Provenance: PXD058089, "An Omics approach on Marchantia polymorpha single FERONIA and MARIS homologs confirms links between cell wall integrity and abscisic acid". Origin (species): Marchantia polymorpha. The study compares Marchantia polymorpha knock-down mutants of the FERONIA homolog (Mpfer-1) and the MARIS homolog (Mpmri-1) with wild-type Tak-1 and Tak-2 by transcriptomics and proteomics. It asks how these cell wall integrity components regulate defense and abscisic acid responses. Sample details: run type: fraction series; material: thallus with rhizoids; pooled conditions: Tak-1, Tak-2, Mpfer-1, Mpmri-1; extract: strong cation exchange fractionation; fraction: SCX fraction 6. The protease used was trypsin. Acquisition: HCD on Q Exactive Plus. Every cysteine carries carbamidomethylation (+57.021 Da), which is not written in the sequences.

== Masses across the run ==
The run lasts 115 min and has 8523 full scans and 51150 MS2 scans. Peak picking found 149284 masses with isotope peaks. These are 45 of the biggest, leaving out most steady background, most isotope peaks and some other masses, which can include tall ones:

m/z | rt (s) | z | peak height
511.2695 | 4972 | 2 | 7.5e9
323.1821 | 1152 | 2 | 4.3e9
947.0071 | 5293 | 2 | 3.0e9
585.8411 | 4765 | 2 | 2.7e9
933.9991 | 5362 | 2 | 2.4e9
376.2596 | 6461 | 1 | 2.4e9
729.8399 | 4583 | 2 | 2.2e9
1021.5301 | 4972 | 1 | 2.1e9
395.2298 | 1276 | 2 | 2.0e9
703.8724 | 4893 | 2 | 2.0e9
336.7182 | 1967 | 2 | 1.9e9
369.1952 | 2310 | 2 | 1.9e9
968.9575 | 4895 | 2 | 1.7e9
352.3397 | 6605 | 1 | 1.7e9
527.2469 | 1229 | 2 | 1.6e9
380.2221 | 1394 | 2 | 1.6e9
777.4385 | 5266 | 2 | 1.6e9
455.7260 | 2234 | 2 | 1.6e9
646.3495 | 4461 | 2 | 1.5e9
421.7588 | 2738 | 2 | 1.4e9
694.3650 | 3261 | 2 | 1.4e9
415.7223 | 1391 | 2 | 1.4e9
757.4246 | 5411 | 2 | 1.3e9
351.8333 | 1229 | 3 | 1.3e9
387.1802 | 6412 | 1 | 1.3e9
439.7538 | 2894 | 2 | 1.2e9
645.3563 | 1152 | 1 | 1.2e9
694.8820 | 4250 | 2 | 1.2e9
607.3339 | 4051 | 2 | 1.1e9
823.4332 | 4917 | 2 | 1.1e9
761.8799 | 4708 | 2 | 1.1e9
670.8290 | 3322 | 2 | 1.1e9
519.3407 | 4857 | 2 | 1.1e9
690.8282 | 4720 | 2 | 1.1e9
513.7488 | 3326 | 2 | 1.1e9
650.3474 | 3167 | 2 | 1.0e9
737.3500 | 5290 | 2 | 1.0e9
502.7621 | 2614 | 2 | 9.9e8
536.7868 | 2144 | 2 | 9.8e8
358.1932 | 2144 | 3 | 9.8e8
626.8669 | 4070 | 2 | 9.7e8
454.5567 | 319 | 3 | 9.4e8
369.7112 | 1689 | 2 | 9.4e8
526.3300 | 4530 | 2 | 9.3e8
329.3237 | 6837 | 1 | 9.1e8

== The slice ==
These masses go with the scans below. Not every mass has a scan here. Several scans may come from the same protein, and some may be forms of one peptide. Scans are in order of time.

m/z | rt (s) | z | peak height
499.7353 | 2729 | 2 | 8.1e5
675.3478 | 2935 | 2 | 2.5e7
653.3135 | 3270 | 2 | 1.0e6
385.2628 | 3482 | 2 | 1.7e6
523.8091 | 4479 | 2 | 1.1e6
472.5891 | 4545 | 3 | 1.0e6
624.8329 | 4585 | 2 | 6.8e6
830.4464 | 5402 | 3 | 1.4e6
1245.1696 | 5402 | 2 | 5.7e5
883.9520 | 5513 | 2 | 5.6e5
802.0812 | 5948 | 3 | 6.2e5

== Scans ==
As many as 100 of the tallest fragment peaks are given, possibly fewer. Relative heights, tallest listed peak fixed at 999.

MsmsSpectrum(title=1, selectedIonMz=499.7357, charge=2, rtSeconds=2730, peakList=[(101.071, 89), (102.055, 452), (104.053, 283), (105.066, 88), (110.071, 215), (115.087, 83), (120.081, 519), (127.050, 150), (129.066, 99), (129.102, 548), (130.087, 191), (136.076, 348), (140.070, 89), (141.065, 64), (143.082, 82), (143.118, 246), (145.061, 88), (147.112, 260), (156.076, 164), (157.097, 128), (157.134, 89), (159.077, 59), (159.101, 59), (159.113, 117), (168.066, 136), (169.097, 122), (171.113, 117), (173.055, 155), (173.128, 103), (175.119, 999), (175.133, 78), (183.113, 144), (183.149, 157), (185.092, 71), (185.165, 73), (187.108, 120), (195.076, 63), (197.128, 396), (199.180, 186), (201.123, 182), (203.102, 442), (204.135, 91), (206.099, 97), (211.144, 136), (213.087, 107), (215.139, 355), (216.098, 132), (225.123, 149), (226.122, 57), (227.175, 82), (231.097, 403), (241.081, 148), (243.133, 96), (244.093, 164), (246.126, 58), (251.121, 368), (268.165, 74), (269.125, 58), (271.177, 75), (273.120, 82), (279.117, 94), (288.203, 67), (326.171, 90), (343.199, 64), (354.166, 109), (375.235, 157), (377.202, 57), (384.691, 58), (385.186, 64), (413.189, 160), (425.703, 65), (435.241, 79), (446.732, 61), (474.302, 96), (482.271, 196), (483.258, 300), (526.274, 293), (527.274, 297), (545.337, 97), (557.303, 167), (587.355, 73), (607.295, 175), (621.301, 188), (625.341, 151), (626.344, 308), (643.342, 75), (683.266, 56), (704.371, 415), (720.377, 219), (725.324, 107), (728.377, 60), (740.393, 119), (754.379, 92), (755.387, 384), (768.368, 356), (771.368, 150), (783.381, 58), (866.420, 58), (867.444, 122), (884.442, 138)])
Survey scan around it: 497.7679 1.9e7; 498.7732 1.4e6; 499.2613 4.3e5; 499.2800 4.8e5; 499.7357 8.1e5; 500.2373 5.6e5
Matched peaks: 175.119 = y1; 120.081 = imm(F); 102.055 = imm(E); 203.102 = a2; 704.371 = y6-CH4SO; 231.097 = b2; 768.368 = y6; 104.053 = imm(M); 621.301 = y5; 557.303 = y5-CH4SO; 213.087 = b2-H2O; 435.241 = y3; 384.691 = y6++
Assignment: TEFGELM(ox)R, good, 90%
From: mRNA cap guanine-N(7) methyltransferase (Mp_6g06920, A0AAF6BPB4)

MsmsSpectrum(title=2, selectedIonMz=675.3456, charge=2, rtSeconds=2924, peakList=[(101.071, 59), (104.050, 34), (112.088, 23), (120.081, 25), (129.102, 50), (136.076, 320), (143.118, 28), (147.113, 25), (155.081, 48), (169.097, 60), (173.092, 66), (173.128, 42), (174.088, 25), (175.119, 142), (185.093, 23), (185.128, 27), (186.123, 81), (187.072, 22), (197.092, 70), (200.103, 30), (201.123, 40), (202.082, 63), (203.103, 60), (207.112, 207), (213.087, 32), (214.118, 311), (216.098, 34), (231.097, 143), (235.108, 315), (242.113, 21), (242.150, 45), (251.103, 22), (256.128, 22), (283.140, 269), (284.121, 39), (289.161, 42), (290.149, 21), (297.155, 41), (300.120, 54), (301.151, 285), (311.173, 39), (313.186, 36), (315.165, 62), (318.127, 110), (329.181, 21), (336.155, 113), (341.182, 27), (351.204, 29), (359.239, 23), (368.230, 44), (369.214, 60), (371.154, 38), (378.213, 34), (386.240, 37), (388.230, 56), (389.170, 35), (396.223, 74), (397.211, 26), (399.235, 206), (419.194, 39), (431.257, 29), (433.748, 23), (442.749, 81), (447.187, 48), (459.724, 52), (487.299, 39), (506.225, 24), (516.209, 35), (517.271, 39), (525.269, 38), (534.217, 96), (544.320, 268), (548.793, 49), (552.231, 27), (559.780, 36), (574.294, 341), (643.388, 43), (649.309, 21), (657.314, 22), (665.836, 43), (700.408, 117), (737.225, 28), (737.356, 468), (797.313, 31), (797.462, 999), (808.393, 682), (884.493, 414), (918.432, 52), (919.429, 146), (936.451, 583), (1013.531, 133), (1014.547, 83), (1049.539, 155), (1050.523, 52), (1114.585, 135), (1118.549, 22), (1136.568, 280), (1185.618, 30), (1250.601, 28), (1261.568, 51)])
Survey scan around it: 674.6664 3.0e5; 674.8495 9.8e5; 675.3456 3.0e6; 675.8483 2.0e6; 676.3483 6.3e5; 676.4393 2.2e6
Matched peaks: 808.393 = y7; 936.451 = y8; 737.356 = y6; 574.294 = y5; 136.076 = imm(Y); 235.108 = internal AY; 214.118 = b2; 301.151 = b3; 1136.568 = y10; 283.140 = b3-H2O; 207.112 = internal AY-CO; 1049.539 = y9; 919.429 = y8-NH3; 175.119 = y1; 186.123 = a2; 396.223 = b4-H2O; 197.092 = b2-NH3; 202.082 = internal NS; 315.165 = internal NSL; 101.071 = imm(Q); 388.230 = y3; 459.724 = y8-H2O++; 918.432 = y8-H2O; 242.150 = internal LQ; 289.161 = y2; 173.128 = internal SL-CO; 297.155 = internal NSL-H2O; 201.123 = internal SL; 517.271 = y4; 311.173 = internal SLQ-H2O; 284.121 = b3-NH3; 525.269 = y9++; 313.186 = internal LQA; 559.780 = y10-H2O++; 200.103 = internal QA; 1250.601 = y11; 397.211 = b4-NH3; 174.088 = internal NS-CO; 112.088 = imm(R-NH3); 187.072 = internal GE; 1118.549 = y10-H2O; 329.181 = internal SLQ
Assignment: VNSLQAYGEVNR, firm, 99%
From: Translation initiation factor eIF2B subunit gamma (AXG93_3833s1210, A0A176VLP8)

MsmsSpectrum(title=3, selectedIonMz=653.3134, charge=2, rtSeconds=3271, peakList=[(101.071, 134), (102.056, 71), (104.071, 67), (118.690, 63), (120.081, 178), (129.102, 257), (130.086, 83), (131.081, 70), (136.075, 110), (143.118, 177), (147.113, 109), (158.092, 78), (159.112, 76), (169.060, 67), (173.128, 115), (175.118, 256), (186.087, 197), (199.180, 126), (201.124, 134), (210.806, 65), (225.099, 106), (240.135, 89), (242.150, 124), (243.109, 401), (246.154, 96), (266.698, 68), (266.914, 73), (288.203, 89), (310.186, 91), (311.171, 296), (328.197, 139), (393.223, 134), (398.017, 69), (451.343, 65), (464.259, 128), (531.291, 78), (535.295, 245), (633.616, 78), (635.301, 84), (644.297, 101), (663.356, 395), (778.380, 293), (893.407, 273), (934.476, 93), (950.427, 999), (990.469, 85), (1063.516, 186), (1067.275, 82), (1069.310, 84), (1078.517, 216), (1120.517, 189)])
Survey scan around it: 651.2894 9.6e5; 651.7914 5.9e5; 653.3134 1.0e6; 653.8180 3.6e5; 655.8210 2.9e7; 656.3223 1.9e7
Matched peaks: 950.427 = y10; 243.109 = b3; 663.356 = y7; 778.380 = y8; 893.407 = y9; 175.118 = y1; 535.295 = y5; 186.087 = b2; 1063.516 = y11; 120.081 = imm(F); 393.223 = y3; 464.259 = y4; 225.099 = b3-H2O; 246.154 = y2; 158.092 = a2; 169.060 = b2-NH3
Assignment: ANGLGDDGAAAFAR, firm, 99%
From: Uncharacterized protein (Mp_4g21830, A0AAF6BCF1)

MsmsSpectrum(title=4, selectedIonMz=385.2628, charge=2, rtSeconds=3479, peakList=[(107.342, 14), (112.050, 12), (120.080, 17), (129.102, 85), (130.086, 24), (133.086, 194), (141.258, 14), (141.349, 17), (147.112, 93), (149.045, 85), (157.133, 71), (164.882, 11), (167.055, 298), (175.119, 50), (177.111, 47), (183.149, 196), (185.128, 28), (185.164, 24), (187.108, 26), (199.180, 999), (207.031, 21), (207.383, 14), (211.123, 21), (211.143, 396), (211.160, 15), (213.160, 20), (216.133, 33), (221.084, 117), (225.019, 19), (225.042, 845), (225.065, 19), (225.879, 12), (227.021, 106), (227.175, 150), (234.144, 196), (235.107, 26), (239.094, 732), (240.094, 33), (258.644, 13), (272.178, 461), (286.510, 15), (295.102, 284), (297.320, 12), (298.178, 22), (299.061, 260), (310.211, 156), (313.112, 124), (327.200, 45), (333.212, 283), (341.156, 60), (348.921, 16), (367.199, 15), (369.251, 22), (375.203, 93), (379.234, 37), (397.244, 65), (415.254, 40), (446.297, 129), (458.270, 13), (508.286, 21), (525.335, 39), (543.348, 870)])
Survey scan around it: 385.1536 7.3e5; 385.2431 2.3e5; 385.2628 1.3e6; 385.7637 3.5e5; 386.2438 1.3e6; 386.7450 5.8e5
Matched peaks: 199.180 = a2; 543.348 = y5; 272.178 = y5++; 211.143 = internal IP; 333.212 = y3; 234.144 = y2; 183.149 = internal IP-CO; 310.211 = internal PLV; 227.175 = b2; 446.297 = y4; 147.112 = y1; 129.102 = y1-H2O; 397.244 = internal PLVS; 525.335 = y5-H2O; 216.133 = y2-H2O; 187.108 = internal VS; 130.086 = y1-NH3; 185.164 = internal LV-CO; 213.160 = internal LV
Assignment: LIPLVSK, fair, 80%
From: Translation initiation factor eIF2B subunit gamma (AXG93_3833s1210, A0A176VLP8), if the peptide is right

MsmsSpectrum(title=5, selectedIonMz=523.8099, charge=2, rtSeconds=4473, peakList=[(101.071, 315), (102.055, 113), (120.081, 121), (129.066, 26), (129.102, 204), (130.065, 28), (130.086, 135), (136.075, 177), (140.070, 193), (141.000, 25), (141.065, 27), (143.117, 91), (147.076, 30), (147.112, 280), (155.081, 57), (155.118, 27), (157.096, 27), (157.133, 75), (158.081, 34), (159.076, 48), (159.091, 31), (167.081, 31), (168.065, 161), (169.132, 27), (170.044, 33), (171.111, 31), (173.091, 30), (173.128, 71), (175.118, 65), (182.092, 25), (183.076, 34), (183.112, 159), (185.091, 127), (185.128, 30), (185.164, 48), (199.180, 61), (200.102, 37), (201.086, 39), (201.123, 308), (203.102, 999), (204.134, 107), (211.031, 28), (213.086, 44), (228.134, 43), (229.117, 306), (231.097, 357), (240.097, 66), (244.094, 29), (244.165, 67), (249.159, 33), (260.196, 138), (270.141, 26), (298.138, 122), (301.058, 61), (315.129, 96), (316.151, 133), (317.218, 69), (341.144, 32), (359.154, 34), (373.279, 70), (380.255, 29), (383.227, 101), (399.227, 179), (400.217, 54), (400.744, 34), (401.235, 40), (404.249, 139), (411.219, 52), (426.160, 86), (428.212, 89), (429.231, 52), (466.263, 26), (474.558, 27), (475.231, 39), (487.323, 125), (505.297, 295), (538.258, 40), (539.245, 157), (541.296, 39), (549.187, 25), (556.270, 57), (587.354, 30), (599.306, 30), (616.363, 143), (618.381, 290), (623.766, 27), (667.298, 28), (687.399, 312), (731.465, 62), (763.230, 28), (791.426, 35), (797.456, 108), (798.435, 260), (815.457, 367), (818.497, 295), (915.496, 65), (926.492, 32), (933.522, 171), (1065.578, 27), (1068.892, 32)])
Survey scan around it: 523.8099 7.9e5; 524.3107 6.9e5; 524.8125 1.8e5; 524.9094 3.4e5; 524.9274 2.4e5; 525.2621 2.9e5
Matched peaks: 201.123 = a2; 229.117 = b2; 818.497 = y8; 505.297 = y5; 618.381 = y6; 147.112 = y1; 129.102 = y1-H2O; 933.522 = y9; 404.249 = y4; 130.086 = y1-NH3; 316.151 = b3; 298.138 = b3-H2O; 204.134 = y2; 317.218 = y3; 731.465 = y7; 429.231 = b4; 411.219 = b4-H2O; 401.235 = y8-NH3++; 400.744 = y8-H2O++
Assignment: LDSLITSLGK, firm, 99%
From: ABC transporter domain-containing protein (AXG93_948s1470, A0A176VHW7)

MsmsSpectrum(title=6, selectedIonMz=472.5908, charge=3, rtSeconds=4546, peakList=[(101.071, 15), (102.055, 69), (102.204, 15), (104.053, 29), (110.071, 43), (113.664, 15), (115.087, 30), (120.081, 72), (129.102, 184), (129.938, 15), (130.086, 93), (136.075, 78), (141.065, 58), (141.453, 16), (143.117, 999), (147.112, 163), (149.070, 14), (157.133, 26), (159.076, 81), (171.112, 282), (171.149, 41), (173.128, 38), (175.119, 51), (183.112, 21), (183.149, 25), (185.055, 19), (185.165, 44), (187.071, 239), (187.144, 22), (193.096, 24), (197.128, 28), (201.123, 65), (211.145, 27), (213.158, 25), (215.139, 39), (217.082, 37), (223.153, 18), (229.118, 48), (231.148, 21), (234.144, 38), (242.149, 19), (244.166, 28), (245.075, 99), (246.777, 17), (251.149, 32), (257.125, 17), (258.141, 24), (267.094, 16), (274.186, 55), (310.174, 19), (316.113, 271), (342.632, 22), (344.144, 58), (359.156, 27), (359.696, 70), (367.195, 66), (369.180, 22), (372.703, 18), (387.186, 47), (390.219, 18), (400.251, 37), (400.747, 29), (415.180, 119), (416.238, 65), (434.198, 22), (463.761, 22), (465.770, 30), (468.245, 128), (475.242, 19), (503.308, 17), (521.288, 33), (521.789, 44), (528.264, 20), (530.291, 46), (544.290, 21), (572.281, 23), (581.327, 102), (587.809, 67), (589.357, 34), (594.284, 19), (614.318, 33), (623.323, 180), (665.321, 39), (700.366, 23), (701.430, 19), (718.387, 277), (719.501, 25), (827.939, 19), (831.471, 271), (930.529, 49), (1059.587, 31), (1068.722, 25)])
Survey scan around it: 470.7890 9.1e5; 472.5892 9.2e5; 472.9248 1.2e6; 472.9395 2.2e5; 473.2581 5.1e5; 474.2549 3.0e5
Matched peaks: 143.117 = a2; 171.112 = b2; 718.387 = y6; 316.113 = internal ADE; 831.471 = y7; 187.071 = internal AD; 129.102 = y1-H2O; 623.323 = y11++; 147.112 = y1; 468.245 = y4; 415.180 = internal VADE; 581.327 = y5; 245.075 = internal DE; 130.086 = y1-NH3; 159.076 = internal TG; 136.075 = imm(Y); 359.696 = y6++; 102.055 = imm(E); 587.809 = y10++; 367.195 = y3; 201.123 = internal EV-CO; 416.238 = y7++; 141.065 = internal TG-H2O; 344.144 = internal DEV; 930.529 = y8; 229.118 = internal EV; 530.291 = y9++; 521.789 = y9-NH3++; 185.165 = internal VI-CO; 110.071 = imm(H); 215.139 = internal LT; 217.082 = internal DE-CO; 521.288 = y9-H2O++; 614.318 = y11-H2O++; 251.149 = internal IH; 1059.587 = y9; 465.770 = y8++; 197.128 = internal LT-H2O; 213.158 = internal VI; 700.366 = y6-H2O; 187.144 = internal LT-CO; 310.174 = y2; 242.149 = b3; 223.153 = internal IH-CO
Assignment: AVADEVIHLTGYK, firm, 99%
From: Translation initiation factor eIF2B subunit gamma (AXG93_3833s1210, A0A176VLP8)

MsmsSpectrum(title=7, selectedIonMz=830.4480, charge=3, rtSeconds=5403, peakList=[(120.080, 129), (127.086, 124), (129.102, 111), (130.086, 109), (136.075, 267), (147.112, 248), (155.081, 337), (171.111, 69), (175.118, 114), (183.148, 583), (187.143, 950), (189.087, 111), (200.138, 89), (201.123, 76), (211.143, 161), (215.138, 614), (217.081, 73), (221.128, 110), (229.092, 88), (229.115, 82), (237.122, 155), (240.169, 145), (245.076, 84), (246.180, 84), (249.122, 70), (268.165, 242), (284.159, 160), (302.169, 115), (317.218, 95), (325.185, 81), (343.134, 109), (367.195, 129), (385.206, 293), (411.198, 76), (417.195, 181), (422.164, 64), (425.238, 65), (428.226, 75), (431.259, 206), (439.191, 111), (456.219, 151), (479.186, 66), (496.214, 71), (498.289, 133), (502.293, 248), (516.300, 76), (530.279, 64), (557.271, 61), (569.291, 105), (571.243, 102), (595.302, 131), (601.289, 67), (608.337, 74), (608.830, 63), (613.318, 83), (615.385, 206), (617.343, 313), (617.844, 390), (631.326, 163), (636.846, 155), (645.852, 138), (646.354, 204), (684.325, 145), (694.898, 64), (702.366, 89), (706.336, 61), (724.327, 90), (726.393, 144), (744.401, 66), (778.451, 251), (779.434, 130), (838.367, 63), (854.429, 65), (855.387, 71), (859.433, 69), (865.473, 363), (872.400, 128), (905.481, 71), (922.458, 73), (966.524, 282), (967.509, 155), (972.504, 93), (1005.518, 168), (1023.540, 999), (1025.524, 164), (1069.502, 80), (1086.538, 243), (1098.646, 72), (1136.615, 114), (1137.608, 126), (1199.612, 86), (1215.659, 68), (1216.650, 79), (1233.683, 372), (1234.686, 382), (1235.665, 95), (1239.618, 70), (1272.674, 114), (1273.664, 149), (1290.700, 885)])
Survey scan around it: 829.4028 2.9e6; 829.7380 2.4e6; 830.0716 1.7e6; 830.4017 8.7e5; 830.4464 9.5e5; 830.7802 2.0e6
Matched peaks: 1023.540 = y10; 187.143 = a2; 1290.700 = y13; 215.138 = b2; 183.148 = internal PI-CO; 617.844 = y12++ 13C; 1234.686 = y12 13C; 1233.683 = y12; 865.473 = y8; 155.081 = internal GP; 617.343 = y12++; 385.206 = b4-H2O; 966.524 = y9; 136.075 = imm(Y); 502.293 = y5; 147.112 = y1; 1086.538 = b11; 268.165 = internal IGP; 615.385 = y6; 431.259 = y4; 646.354 = y13++ 13C; 417.195 = internal STID; 631.326 = b6; 211.143 = internal PI; 284.159 = b3-H2O; 636.846 = y13-H2O++; 1273.664 = y13-NH3; 726.393 = b7-H2O; 645.852 = y13++; 498.289 = b5-H2O; 127.086 = internal GP-CO; 302.169 = b3; 1136.615 = y11; 189.087 = internal ST; 129.102 = y1-H2O; 130.086 = y1-NH3; 343.134 = internal GGNN; 317.218 = y3; 972.504 = b10; 229.092 = internal NN; 1199.612 = b12; 246.180 = y2; 613.318 = b6-H2O; 229.115 = internal ID; 325.185 = internal GPIG; 1069.502 = b11-NH3; 1216.650 = y12-NH3; 201.123 = internal LS; 516.300 = b5; 608.337 = y12-H2O++; 1239.618 = b13-NH3; 171.111 = internal LG; 1215.659 = y12-H2O; 608.830 = y12-NH3++
Assignment: TLSTIDLGGNNIGPIGTSYIANAVK, firm, 99%
From: Uncharacterized protein (Mp_4g21830, A0AAF6BCF1)

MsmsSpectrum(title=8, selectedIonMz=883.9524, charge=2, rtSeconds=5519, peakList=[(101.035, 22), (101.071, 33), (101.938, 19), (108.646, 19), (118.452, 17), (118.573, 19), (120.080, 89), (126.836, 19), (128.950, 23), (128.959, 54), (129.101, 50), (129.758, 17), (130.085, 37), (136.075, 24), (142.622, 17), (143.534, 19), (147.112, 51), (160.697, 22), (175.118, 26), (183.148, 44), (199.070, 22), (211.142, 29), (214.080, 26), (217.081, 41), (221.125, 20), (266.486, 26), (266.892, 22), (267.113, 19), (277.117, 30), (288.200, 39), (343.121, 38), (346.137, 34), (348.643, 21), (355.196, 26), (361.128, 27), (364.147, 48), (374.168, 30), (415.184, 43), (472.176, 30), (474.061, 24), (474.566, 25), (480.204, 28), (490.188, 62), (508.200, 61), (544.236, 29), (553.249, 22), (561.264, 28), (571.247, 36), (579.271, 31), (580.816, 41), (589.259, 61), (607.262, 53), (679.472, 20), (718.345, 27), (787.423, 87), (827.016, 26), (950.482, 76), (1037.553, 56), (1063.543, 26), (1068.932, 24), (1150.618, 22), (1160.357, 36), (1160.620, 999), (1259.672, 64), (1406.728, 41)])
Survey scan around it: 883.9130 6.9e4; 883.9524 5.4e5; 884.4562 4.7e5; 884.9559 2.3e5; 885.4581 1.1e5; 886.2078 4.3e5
Matched peaks: 1160.620 = y10; 120.080 = imm(F); 787.423 = y7; 950.482 = y8; 1259.672 = y11; 490.188 = b5-H2O; 508.200 = b5; 589.259 = b6-H2O; 607.262 = b6; 364.147 = internal SEF; 183.148 = internal PL-CO; 217.081 = internal SE; 580.816 = y10++; 288.200 = y2; 343.121 = b4-H2O; 346.137 = internal SEF-H2O; 579.271 = a6; 277.117 = internal EF; 211.142 = internal PL; 480.204 = a5; 361.128 = b4; 175.118 = y1; 214.080 = b3-H2O; 136.075 = imm(Y); 199.070 = internal SE-H2O
Assignment: GSSEFVPLYGLEAELR, good, 90%
From: Gfo/Idh/MocA-like oxidoreductase N-terminal domain-containing protein (Mp_1g15940, A0AAF6AQM9)

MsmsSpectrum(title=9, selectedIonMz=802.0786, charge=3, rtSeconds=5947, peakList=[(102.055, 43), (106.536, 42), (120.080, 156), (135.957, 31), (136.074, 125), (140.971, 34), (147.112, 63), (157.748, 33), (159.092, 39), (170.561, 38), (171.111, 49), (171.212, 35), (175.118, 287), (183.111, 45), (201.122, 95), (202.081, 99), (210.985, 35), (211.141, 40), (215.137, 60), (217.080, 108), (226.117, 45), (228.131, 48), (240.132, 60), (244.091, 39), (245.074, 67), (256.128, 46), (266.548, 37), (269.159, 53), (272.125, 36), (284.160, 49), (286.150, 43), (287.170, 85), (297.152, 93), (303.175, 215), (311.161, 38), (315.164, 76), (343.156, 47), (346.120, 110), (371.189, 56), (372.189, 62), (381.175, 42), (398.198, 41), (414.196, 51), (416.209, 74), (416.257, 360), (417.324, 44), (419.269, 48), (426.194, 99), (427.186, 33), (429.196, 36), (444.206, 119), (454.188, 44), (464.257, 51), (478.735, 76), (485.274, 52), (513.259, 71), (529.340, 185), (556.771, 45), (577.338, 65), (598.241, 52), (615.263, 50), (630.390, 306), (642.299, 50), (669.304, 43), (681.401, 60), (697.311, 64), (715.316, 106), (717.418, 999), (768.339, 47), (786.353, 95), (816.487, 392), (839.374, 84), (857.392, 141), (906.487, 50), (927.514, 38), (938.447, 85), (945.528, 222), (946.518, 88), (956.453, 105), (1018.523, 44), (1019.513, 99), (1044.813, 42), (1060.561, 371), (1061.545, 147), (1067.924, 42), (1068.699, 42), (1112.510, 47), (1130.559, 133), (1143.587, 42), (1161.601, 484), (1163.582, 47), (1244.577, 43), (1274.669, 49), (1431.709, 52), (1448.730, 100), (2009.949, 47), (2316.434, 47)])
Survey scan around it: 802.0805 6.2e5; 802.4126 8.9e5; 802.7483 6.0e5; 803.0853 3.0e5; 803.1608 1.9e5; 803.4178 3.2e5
Matched peaks: 717.418 = y6; 1161.601 = y10; 816.487 = y7; 1060.561 = y9; 416.257 = y3; 630.390 = y5; 175.118 = y1; 945.528 = y8; 303.175 = y2; 529.340 = y4; 857.392 = b10; 444.206 = b5; 346.120 = internal TDE; 217.080 = internal TD; 715.316 = b8; 956.453 = b11; 202.081 = b3; 426.194 = b5-H2O; 786.353 = b9; 201.122 = internal SL; 297.152 = b4-H2O; 938.447 = b11-H2O; 287.170 = a4; 839.374 = b10-H2O; 315.164 = b4; 416.209 = a5; 245.074 = internal EN(deam); 697.311 = b8-H2O; 215.137 = internal LT; 598.241 = b7-H2O; 1431.709 = y13-NH3; 464.257 = y8-H2O++; 171.111 = internal VA; 228.131 = internal GVA; 1112.510 = b13-H2O; 343.156 = internal N(deam)GVA; 768.339 = b9-H2O; 183.111 = internal SL-H2O; 286.150 = y2-NH3; 102.055 = imm(E); 1143.587 = y10-H2O; 927.514 = y8-H2O
Assignment: GGSLEN(deam)GVAAVSSLTDEVSTLLQR, fair, 75%
From: Translation initiation factor eIF2B subunit gamma (AXG93_3833s1210, A0A176VLP8), if the peptide is right

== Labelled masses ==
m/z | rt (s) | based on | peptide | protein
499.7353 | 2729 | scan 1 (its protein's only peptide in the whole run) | TEFGELM(ox)R | mRNA cap guanine-N(7) methyltransferase (A0AAF6BPB4) (rests on one peptide)
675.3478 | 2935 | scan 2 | VNSLQAYGEVNR | Translation initiation factor eIF2B subunit gamma (A0A176VLP8)
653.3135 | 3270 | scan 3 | ANGLGDDGAAAFAR | Uncharacterized protein (A0AAF6BCF1)
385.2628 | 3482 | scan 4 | LIPLVSK (uncertain) | Translation initiation factor eIF2B subunit gamma (A0A176VLP8), if the peptide is right
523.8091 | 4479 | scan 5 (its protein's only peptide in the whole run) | LDSLITSLGK | ABC transporter domain-containing protein (A0A176VHW7) (rests on one peptide)
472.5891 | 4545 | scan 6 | AVADEVIHLTGYK | Translation initiation factor eIF2B subunit gamma (A0A176VLP8)
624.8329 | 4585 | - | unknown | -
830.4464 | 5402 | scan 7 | TLSTIDLGGNNIGPIGTSYIANAVK | Uncharacterized protein (A0AAF6BCF1)
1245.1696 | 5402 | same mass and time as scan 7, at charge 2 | TLSTIDLGGNNIGPIGTSYIANAVK | Uncharacterized protein (A0AAF6BCF1)
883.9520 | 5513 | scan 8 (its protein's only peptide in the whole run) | GSSEFVPLYGLEAELR | Gfo/Idh/MocA-like oxidoreductase N-terminal domain-containing protein (A0AAF6AQM9) (rests on one peptide)
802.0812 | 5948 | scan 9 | GGSLEN(deam)GVAAVSSLTDEVSTLLQR (uncertain) | Translation initiation factor eIF2B subunit gamma (A0A176VLP8), if the peptide is right

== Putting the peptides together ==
- Scans 2 and 6: 2 peptides of Translation initiation factor eIF2B subunit gamma (AXG93_3833s1210, A0A176VLP8). These scans cover residues 320-344 of its 461 residues. Scans 4 and 9 may belong here too.
- Scans 3 and 7: 2 peptides of Uncharacterized protein (Mp_4g21830, A0AAF6BCF1). These scans cover residues 423-447 and 515-528 of its 605 residues.